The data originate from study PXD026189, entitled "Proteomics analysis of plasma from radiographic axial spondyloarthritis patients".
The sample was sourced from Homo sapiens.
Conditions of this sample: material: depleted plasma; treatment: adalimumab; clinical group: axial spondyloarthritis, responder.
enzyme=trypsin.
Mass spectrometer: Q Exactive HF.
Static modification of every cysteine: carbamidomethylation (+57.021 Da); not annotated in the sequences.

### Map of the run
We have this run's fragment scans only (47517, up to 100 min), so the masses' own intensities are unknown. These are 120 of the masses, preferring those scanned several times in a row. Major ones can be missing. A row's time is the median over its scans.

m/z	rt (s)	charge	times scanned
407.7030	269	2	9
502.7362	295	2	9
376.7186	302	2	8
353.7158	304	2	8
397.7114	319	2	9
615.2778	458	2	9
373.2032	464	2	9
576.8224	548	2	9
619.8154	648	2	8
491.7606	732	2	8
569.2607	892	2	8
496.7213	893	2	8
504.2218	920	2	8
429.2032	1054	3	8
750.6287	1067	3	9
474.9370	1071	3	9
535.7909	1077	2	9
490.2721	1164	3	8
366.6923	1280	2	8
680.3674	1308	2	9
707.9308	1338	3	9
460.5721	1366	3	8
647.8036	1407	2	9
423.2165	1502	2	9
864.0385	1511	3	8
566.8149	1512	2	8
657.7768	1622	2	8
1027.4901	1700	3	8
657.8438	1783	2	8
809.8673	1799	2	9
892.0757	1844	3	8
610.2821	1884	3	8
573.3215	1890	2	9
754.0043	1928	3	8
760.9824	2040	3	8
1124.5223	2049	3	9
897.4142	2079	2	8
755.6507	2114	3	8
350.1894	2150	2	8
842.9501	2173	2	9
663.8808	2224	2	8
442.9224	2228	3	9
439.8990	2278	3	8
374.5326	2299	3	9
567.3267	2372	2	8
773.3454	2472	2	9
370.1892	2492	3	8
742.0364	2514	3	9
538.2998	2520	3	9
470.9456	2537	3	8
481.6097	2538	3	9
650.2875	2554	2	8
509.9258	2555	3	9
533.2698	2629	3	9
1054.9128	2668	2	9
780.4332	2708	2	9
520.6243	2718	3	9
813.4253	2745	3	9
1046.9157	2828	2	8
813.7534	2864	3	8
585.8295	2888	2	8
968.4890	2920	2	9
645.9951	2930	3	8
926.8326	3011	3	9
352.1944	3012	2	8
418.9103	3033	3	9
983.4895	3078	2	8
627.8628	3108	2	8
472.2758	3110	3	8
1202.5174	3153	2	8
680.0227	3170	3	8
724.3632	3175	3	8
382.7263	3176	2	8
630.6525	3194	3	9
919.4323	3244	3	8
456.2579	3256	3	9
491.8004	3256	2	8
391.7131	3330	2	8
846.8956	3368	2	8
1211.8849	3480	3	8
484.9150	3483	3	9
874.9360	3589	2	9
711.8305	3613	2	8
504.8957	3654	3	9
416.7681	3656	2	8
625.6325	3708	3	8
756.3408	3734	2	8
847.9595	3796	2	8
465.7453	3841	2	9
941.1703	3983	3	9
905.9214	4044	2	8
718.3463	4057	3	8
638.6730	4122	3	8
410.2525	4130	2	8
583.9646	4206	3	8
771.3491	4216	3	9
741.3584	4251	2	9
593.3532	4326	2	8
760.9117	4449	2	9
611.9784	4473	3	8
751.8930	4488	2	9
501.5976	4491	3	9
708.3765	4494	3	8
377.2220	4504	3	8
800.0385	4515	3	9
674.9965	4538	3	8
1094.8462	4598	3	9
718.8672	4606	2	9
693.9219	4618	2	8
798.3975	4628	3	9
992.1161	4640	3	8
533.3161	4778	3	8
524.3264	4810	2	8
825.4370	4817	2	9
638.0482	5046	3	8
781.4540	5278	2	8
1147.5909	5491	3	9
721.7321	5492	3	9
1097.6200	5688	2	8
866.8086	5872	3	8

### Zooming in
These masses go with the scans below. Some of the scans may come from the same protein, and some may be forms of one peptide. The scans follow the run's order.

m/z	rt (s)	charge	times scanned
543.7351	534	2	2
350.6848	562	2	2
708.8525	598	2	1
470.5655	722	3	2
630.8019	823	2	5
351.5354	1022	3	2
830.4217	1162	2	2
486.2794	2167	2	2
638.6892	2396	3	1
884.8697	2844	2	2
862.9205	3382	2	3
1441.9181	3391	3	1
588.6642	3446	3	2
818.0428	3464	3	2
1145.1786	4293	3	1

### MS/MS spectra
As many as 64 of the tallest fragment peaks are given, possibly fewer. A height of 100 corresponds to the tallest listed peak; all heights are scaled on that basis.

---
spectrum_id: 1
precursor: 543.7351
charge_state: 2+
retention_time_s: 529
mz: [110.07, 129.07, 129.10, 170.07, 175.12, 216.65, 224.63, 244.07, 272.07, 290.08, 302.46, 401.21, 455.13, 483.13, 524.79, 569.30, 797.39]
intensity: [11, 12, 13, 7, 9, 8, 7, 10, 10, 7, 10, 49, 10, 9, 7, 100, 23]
Candidates:
1. ECNNPAPQ[+0.9840]R - 95%
Source protein: Complement component C6 (C6, P13671)
Peak identities: 175.12 [y1], 272.07 [b2-H2O], 290.08 [b2], 401.21 [y3], 569.30 [y5], 797.39 [y7]

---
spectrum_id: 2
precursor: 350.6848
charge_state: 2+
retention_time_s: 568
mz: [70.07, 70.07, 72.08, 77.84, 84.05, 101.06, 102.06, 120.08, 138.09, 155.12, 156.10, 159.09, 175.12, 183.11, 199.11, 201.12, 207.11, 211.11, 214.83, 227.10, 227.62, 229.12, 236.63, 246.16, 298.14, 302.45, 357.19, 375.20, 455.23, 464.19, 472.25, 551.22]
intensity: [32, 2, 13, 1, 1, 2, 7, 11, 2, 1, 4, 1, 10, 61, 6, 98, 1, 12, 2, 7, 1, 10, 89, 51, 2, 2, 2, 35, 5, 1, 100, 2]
Candidates:
1. TPPGNSK - 60%
2. anything else - 40%
Source protein: RUN domain-containing protein 1 (RUNDC1, Q96C34), if the peptide is right
Peak identities: 70.07 [P immonium], 199.11 [b2]

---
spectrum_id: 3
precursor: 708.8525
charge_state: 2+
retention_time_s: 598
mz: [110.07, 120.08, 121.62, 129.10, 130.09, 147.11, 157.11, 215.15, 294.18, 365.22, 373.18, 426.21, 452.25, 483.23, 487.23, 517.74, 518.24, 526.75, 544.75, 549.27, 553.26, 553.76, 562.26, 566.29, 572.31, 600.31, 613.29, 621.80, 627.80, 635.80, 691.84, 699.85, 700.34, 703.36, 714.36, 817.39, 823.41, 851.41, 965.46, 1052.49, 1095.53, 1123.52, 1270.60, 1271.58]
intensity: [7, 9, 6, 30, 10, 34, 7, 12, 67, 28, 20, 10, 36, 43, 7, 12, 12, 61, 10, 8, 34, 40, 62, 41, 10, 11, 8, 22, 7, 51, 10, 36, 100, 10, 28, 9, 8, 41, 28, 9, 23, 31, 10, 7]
Candidates:
1. RSENINHNSAFK - 99%
Source protein: Complement component C6 (C6, P13671)
Peak identities: 110.07 [H immonium], 120.08 [F immonium], 129.10 [y1-H2O], 130.09 [y1-NH3], 147.11 [y1], 294.18 [y2], 365.22 [y3], 373.18 [b3], 426.21 [b7^2], 452.25 [y4], 483.23 [b8^2], 487.23 [b4], 517.74 [b9-H2O^2], 518.24 [b9-H2O^2+i], 526.75 [b9^2], 549.27 [y5-NH3], 553.26 [b10-H2O^2], 553.76 [b10-NH3^2], 562.26 [b10^2], 566.29 [y5], 572.31 [a5], 600.31 [b5], 621.80 [y11-H2O^2], 635.80 [b11^2], 699.85 [p-H2O^2], 700.34 [p-NH3^2], 703.36 [y6], 714.36 [b6], 817.39 [y7], 823.41 [a7], 851.41 [b7], 965.46 [b8], 1052.49 [b9], 1095.53 [a10], 1123.52 [b10], 1270.60 [b11]

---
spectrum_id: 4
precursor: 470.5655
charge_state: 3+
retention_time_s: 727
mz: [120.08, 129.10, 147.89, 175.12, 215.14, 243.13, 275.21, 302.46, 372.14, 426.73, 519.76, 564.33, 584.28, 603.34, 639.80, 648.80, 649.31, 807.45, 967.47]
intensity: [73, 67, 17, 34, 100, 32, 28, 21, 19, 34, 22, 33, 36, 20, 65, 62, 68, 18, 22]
Candidates:
1. IEEADCKNKFR - 99%
Source protein: Complement component C6 (C6, P13671)
Peak identities: 120.08 [F immonium], 175.12 [y1], 215.14 [a2], 243.13 [b2], 426.73 [y6^2], 519.76 [y8^2], 564.33 [y4], 584.28 [y9^2], 639.80 [y10-H2O^2], 648.80 [y10^2], 649.31 [y10^2+i]

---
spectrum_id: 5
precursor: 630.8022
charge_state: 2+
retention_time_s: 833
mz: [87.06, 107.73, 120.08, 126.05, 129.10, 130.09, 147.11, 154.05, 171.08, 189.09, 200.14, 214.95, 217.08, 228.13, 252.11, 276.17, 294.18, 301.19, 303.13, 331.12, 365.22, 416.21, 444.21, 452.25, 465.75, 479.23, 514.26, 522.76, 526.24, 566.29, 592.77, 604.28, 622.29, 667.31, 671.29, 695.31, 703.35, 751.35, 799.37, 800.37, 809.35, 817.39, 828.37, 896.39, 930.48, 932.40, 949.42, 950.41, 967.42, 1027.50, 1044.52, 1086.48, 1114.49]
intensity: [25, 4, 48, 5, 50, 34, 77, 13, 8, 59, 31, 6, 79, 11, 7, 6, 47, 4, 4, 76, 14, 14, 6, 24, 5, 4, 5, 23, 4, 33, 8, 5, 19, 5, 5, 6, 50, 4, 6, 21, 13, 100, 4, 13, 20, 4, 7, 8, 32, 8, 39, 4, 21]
Relative to scan 3, the neutral mass is about 156.10 Da lighter. The peaks in common include scan 3's y1, y2, y3, y4, y5, y6 and y7. Moved by the same mass: that scan's b3 to 217.08 (b2 here), b4 to 331.12 (b3 here), b5 to 444.21 (b4 here), b7 to 695.31 (b6 here), b8 to 809.35 (b7 here).
Candidates:
1. SENINHNSAFK - 99%
Source protein: Complement component C6 (C6, P13671)
Peak identities: 87.06 [N immonium], 120.08 [F immonium], 129.10 [y1-H2O], 130.09 [y1-NH3], 147.11 [y1], 189.09 [a2], 200.14 [int NI-CO], 217.08 [b2], 228.13 [int NI], 252.11 [int NH], 276.17 [y2-H2O], 294.18 [y2], 303.13 [a3], 331.12 [b3], 365.22 [y3], 416.21 [a4], 444.21 [b4], 452.25 [y4], 465.75 [y8^2], 479.23 [int NINH], 514.26 [y9-NH3^2], 522.76 [y9^2], 566.29 [y5], 622.29 [p-NH3^2], 695.31 [b6], 703.35 [y6], 800.37 [y7-NH3], 809.35 [b7], 817.39 [y7], 896.39 [b8], 930.48 [y8], 949.42 [b9-H2O], 967.42 [b9], 1027.50 [y9-NH3], 1044.52 [y9], 1114.49 [b10]

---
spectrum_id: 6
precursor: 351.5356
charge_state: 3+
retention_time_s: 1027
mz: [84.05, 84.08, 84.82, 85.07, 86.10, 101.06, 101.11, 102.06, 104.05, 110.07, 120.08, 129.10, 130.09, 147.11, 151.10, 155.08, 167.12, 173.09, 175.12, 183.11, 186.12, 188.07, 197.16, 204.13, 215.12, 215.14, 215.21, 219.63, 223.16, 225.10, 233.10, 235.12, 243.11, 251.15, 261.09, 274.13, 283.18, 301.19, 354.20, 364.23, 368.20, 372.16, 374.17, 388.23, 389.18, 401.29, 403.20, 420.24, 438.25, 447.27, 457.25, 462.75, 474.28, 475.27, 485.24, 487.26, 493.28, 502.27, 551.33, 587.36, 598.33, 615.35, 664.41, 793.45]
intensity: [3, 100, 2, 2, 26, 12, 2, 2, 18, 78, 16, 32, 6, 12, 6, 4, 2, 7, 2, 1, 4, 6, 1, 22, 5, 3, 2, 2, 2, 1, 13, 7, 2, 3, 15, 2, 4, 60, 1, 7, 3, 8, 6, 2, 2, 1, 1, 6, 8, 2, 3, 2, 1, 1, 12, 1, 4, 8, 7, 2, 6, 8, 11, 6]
Candidates:
1. KMEILHPGK - 99%
Source protein: Complement component C6 (C6, P13671)
Peak identities: 84.05 [E-H2O immonium], 84.08 [K-NH3 immonium], 86.10 [L/I immonium], 101.11 [a1], 102.06 [E immonium], 104.05 [M immonium], 110.07 [H immonium], 129.10 [y1-H2O], 130.09 [y1-NH3], 147.11 [y1], 151.10 [y3^2], 155.08 [int PG], 186.12 [y2-H2O], 204.13 [y2], 219.63 [y4^2], 223.16 [int LH-CO], 233.10 [int ME-CO], 235.12 [int HP], 243.11 [b2-NH3], 251.15 [int LH], 261.09 [int ME], 283.18 [y3-H2O], 301.19 [y3], 364.23 [int ILH], 368.20 [b6-NH3^2], 372.16 [b3-NH3], 374.17 [int MEI], 388.23 [y7-H2O^2], 389.18 [b3], 420.24 [y4-H2O], 438.25 [y4], 462.75 [y8^2], 474.28 [a4], 485.24 [b4-NH3], 487.26 [int MEIL], 493.28 [int EILH], 502.27 [b4], 551.33 [y5], 587.36 [a5], 598.33 [b5-NH3], 615.35 [b5], 664.41 [y6], 793.45 [y7]

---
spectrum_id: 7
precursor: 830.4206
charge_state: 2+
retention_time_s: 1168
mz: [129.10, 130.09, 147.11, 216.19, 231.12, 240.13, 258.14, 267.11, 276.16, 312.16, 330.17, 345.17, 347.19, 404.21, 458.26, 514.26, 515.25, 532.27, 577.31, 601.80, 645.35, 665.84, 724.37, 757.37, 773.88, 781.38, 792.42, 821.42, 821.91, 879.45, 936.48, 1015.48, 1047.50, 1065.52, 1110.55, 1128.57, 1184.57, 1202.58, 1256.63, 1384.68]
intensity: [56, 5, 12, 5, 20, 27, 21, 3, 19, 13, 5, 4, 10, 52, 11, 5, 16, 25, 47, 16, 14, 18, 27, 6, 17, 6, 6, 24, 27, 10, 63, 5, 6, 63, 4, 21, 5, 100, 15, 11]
Candidates:
1. LSEKHEGSFIQGAEK - 99%
Source protein: Complement component C6 (C6, P13671)
Peak identities: 129.10 [y1-H2O], 130.09 [y1-NH3], 147.11 [y1], 258.14 [y2-H2O], 267.11 [int HE], 276.16 [y2], 312.16 [b3-H2O], 330.17 [b3], 345.17 [int SEK], 347.19 [y3], 404.21 [y4], 458.26 [b4], 514.26 [y5-H2O], 515.25 [y5-NH3], 532.27 [y5], 577.31 [b5-H2O], 601.80 [y11^2], 645.35 [y6], 665.84 [y12^2], 724.37 [b6], 757.37 [b14^2], 773.88 [y14^2], 781.38 [b7], 792.42 [y7], 821.42 [p-H2O^2], 821.91 [p-NH3^2], 879.45 [y8], 936.48 [y9], 1015.48 [b9], 1047.50 [y10-H2O], 1065.52 [y10], 1110.55 [b10-H2O], 1128.57 [b10], 1184.57 [y11-H2O], 1202.58 [y11], 1256.63 [b11], 1384.68 [b13]

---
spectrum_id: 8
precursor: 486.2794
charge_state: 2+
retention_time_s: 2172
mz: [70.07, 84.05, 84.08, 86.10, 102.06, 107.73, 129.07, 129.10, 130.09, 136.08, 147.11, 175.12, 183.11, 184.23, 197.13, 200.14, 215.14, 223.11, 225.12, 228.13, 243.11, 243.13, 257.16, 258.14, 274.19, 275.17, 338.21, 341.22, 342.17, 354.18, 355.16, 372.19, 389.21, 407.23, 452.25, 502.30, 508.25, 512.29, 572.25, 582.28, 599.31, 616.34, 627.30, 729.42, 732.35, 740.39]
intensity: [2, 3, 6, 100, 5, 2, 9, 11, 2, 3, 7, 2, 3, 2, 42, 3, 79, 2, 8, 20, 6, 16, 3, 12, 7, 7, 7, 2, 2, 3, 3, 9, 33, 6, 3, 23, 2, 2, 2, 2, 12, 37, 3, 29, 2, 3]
Candidates:
1. EILNINQK - 99%
Source protein: Complement C2 (C2, P06681)
Peak identities: 84.05 [E-H2O immonium], 84.08 [K-NH3 immonium], 86.10 [L/I immonium], 102.06 [a1], 129.10 [y1-H2O], 130.09 [y1-NH3], 147.11 [y1], 200.14 [int LN-CO], 215.14 [a2], 225.12 [b2-H2O], 228.13 [int LN], 243.11 [int NQ], 243.13 [b2], 257.16 [y2-H2O], 258.14 [y2-NH3], 275.17 [y2], 338.21 [b3-H2O], 341.22 [int ILN], 342.17 [int NIN], 372.19 [y3-NH3], 389.21 [y3], 452.25 [b4-H2O], 502.30 [y4], 599.31 [y5-NH3], 616.34 [y5], 729.42 [y6]

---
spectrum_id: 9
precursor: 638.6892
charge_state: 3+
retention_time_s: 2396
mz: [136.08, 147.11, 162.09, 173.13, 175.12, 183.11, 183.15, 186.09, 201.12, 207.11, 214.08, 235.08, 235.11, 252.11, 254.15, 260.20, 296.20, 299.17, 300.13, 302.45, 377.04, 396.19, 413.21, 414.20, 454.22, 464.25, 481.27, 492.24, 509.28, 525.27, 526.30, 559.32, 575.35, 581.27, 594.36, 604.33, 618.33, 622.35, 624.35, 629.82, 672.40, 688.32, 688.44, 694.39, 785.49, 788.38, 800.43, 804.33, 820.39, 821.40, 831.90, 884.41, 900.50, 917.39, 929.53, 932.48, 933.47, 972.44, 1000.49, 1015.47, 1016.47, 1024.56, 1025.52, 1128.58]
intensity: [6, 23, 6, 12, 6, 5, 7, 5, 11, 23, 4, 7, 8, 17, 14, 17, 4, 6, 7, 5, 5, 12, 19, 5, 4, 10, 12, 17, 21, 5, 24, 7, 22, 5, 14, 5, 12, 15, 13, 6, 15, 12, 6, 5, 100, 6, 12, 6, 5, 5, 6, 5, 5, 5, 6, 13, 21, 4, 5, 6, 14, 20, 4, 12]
Candidates:
1. NALNLR[+0.9840]NRQ[+0.9840]VICVTLK - 45%
2. NALNLRN[+0.9840]RQ[+0.9840]VICVTLK - 15%
3. NALNLR[+0.9840]N[+0.9840]RQVICVTLK - 10%
4. NALN[+0.9840]LRNRQ[+0.9840]VICVTLK - 10%
5. anything else - 20%
Too few site-determining ions to place the modification firmly.
Source protein: Parkin coregulated gene protein (PACRG, Q96M98), if the peptide is right
Peak identities (best match): 147.11 [y1], 186.09 [b2], 260.20 [y2], 299.17 [b3], 396.19 [b4-NH3], 413.21 [b4], 481.27 [y8^2], 509.28 [b5-NH3], 526.30 [b5], 559.32 [y9^2], 900.50 [y15^2]

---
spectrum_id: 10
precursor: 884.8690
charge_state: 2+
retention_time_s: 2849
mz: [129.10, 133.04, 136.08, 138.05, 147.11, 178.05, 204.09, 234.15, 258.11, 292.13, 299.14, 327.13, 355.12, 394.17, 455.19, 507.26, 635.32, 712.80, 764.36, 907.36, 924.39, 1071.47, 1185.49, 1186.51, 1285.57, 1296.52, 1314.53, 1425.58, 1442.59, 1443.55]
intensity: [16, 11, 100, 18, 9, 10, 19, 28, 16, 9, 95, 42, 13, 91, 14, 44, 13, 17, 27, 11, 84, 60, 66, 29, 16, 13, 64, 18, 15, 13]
Candidates:
1. YYQENFCEQICSK - 99%
Source protein: Complement component C6 (C6, P13671)
Peak identities: 129.10 [y1-H2O], 133.04 [C(cam) immonium], 136.08 [Y immonium], 147.11 [y1], 234.15 [y2], 258.11 [int QE], 292.13 [int YQ], 299.14 [a2], 327.13 [b2], 394.17 [y3], 455.19 [b3], 507.26 [y4], 635.32 [y5], 712.80 [y11-H2O^2], 764.36 [y6], 907.36 [y7-NH3], 924.39 [y7], 1071.47 [y8], 1185.49 [y9], 1296.52 [y10-H2O], 1314.53 [y10], 1425.58 [y11-NH3], 1442.59 [y11]

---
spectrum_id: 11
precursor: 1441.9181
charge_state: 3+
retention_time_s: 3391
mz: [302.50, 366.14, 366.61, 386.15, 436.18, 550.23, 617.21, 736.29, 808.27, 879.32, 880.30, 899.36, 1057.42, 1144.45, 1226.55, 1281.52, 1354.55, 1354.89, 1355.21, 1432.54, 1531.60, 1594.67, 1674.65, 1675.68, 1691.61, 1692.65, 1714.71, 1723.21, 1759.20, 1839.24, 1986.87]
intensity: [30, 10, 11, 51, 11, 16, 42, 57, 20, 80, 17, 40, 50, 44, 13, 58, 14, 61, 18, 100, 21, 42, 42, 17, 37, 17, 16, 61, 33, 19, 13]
Candidates:
1. FDPCQCAPCPNNGRPTLSGTECLCVCQSGTYGENCEK - 90%
Source protein: Complement component C6 (C6, P13671)
Peak identities: 386.15 [int PCQ], 436.18 [y3], 550.23 [y4], 617.21 [int PCQCA], 736.29 [y6], 808.27 [b6], 879.32 [b7], 899.36 [y7], 1057.42 [y9], 1144.45 [y10], 1354.55 [y35^3], 1354.89 [y35^3+i], 1432.54 [y12], 1531.60 [y13], 1594.67 [y28^2], 1674.65 [b14], 1714.71 [y30-NH3^2], 1723.21 [y30^2]

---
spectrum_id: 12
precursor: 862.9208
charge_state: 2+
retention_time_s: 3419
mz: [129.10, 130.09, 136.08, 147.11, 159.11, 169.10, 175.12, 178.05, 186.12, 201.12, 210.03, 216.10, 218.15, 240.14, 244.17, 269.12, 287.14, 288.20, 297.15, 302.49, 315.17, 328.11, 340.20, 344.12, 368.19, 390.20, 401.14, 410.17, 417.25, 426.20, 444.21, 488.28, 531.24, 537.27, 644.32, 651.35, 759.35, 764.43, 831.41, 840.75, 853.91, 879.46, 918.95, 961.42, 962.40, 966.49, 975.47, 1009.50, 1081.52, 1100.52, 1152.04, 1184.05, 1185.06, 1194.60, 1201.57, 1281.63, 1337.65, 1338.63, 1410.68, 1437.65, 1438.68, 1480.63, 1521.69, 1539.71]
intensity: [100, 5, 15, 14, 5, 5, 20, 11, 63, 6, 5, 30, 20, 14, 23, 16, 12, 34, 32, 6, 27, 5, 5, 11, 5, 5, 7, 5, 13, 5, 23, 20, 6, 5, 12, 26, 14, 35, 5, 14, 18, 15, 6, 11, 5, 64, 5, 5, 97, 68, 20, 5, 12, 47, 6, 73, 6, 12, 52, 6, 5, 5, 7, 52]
Candidates:
1. GKEESLDSDLYAELR - 99%
Source protein: Platelet basic protein (PPBP, P02775)
Peak identities: 136.08 [Y immonium], 169.10 [b2-NH3], 175.12 [y1], 186.12 [b2], 201.12 [int SL], 288.20 [y2], 297.15 [b3-H2O], 315.17 [b3], 417.25 [y3], 426.20 [b4-H2O], 444.21 [b4], 488.28 [y4], 531.24 [b5], 644.32 [b6], 651.35 [y5], 759.35 [b7], 764.43 [y6], 853.91 [p-H2O^2], 879.46 [y7], 961.42 [b9], 966.49 [y8], 1081.52 [y9], 1194.60 [y10], 1281.63 [y11], 1410.68 [y12], 1437.65 [b13], 1521.69 [y13-H2O], 1539.71 [y13]

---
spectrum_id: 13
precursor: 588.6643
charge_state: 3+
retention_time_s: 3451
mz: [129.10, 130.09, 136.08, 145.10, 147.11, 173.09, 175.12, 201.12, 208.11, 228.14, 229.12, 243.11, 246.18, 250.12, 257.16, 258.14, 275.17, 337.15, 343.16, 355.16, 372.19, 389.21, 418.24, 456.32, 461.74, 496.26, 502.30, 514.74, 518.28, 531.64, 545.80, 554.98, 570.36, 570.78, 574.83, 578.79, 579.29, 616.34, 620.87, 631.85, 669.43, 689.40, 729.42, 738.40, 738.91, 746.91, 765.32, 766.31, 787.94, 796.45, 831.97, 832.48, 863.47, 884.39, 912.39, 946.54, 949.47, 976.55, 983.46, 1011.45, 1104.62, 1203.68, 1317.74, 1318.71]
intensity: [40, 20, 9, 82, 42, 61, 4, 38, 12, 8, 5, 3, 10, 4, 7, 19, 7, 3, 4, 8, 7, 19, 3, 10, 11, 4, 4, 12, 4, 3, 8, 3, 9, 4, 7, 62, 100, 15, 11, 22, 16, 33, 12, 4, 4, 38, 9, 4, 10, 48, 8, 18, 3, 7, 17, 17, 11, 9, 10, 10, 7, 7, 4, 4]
Against scan 8, this peptide measures about 792.43 Da heavier. Shared peaks include that scan's y1, y2, y3, y4, y5 and y6.
Candidates:
1. TAVDHIREILNINQK - 99%
Source protein: Complement C2 (C2, P06681)
Peak identities: 129.10 [y1-H2O], 130.09 [y1-NH3], 145.10 [a2], 147.11 [y1], 173.09 [b2], 228.14 [int LN], 243.11 [int NQ], 257.16 [y2-H2O], 258.14 [y2-NH3], 275.17 [y2], 372.19 [y3-NH3], 389.21 [y3], 461.74 [b8^2], 502.30 [y4], 518.28 [b9^2], 554.98 [y14^3], 574.83 [b10^2], 616.34 [y5], 620.87 [y10^2], 631.85 [b11^2], 689.40 [y11^2], 729.42 [y6], 738.40 [y12-NH3^2], 746.91 [y12^2], 787.94 [y13-NH3^2], 796.45 [y13^2], 831.97 [y14^2]
Probable second peptide in the scan: DINYVNPVIK, charge 2, m/z 587.83; its peaks: 229.12 [b2], 343.16 [b3], 456.32 [y4], 570.36 [y5], 669.43 [y6], 946.54 [y8]

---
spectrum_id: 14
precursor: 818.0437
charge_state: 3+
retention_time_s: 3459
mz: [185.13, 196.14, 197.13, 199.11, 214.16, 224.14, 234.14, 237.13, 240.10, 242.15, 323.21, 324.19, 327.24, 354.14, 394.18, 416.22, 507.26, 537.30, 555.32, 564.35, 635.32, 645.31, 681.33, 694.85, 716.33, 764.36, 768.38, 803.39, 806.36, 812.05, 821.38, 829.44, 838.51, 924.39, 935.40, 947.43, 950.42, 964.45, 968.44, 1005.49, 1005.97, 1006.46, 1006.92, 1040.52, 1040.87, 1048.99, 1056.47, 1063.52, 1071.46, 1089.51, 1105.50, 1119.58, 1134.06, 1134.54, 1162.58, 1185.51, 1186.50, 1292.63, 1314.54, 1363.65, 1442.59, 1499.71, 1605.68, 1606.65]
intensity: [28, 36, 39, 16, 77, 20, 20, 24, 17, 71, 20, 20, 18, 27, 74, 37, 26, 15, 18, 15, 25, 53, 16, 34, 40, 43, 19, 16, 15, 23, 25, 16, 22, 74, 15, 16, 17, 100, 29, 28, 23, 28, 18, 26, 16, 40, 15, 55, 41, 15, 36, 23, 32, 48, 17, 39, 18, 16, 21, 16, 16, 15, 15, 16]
Compared with scan 10, this peptide measures about 683.39 Da heavier. The peaks in common include that scan's y3, y4, y5, y6, y7, y8, y9 and y10.
Candidates:
1. QIVVDKYYQ[+0.9840]ENFCEQICSK - 50%
2. QIVVDKYYQEN[+0.9840]FCEQICSK - 20%
3. QIVVDKYYQENFCEQICSK at M+1 - 20%
Source protein: Complement component C6 (C6, P13671)
Peak identities (best match): 214.16 [a2], 224.14 [b2-H2O], 234.14 [y2], 242.15 [b2], 323.21 [b3-H2O], 324.19 [b3-NH3], 394.18 [y3], 507.26 [y4], 537.30 [b5-H2O], 635.32 [y5], 764.36 [y6], 812.05 [p-H2O^3], 829.44 [b7-NH3], 924.39 [y7], 1006.92 [y15^2], 1056.47 [y16^2], 1071.46 [y8], 1185.51 [y9], 1314.54 [y10], 1363.65 [b11-H2O], 1606.65 [y12]

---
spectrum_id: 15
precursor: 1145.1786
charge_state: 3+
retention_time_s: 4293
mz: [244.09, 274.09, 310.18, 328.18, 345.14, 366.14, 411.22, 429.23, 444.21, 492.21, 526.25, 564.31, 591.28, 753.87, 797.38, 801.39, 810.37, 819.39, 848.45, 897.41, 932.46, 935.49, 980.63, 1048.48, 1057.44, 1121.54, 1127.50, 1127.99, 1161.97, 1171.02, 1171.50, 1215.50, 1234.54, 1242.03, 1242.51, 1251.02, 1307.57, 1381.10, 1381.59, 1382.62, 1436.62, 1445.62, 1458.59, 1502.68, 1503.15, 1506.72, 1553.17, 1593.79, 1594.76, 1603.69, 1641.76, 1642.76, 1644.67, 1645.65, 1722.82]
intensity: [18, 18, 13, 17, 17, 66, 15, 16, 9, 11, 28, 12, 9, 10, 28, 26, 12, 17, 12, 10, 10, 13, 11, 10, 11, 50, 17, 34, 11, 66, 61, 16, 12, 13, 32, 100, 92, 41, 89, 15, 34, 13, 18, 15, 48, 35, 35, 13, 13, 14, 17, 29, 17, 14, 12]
Candidates:
1. EVVTDQFLCSGTQ[+0.9840]EDESPCKGESGGAVFLER at M+1 - 90%
Source protein: Complement C2 (C2, P06681)
Peak identities: 244.09 [int DQ], 310.18 [b3-H2O], 328.18 [b3], 345.14 [int TDQ], 411.22 [b4-H2O], 429.23 [b4], 444.21 [int VTDQ], 492.21 [int TDQF], 526.25 [b5-H2O], 564.31 [y4], 753.87 [y14^2], 797.38 [y15^2], 801.39 [b7-H2O], 819.39 [b7], 848.45 [y8], 932.46 [b8], 935.49 [y9], 1048.48 [y19^2], 1121.54 [y11], 1127.50 [y21^2], 1171.02 [y22^2], 1242.03 [y23-H2O^2], 1242.51 [y23-NH3^2], 1251.02 [y23^2], 1307.57 [y24^2], 1381.10 [y25^2], 1381.59 [y25^2+i], 1436.62 [y26-NH3^2], 1502.68 [y27^2], 1506.72 [y14], 1553.17 [y28^2], 1593.79 [y15], 1722.82 [y16]

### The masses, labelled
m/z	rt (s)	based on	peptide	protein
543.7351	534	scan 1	ECNNPAPQ[+0.9840]R	C6
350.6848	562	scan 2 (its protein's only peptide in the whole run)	TPPGNSK (uncertain)	RUNDC1, if the peptide is right (rests on one peptide)
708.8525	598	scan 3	RSENINHNSAFK	C6
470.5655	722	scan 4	IEEADCKNKFR	C6
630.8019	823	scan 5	SENINHNSAFK	C6
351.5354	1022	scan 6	KMEILHPGK	C6
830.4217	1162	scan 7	LSEKHEGSFIQGAEK	C6
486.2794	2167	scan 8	EILNINQK	C2
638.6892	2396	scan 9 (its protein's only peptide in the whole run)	NALNLR[+0.9840]NRQ[+0.9840]VICVTLK (only a guess)	PACRG, if the peptide is right (rests on one peptide)
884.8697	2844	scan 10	YYQENFCEQICSK	C6
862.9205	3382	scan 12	GKEESLDSDLYAELR	PPBP
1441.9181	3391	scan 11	FDPCQCAPCPNNGRPTLSGTECLCVCQSGTYGENCEK	C6
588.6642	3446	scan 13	TAVDHIREILNINQK	C2
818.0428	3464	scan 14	QIVVDKYYQ[+0.9840]ENFCEQICSK (modification uncertain)	C6
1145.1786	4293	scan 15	EVVTDQFLCSGTQ[+0.9840]EDESPCKGESGGAVFLER at M+1	C2

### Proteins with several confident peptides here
- Scans 1, 3, 4, 5, 6, 7, 10, 11 and 14: 9 peptides of Complement component C6 (C6, P13671). These scans cover residues 49-67, 135-145, 289-300, 425-439, 518-554, 588-596 and 923-931 of its 934 residues.
- Scans 8, 13 and 15: 3 peptides of Complement C2 (C2, P06681). These scans cover residues 387-401 and 657-687 of its 752 residues.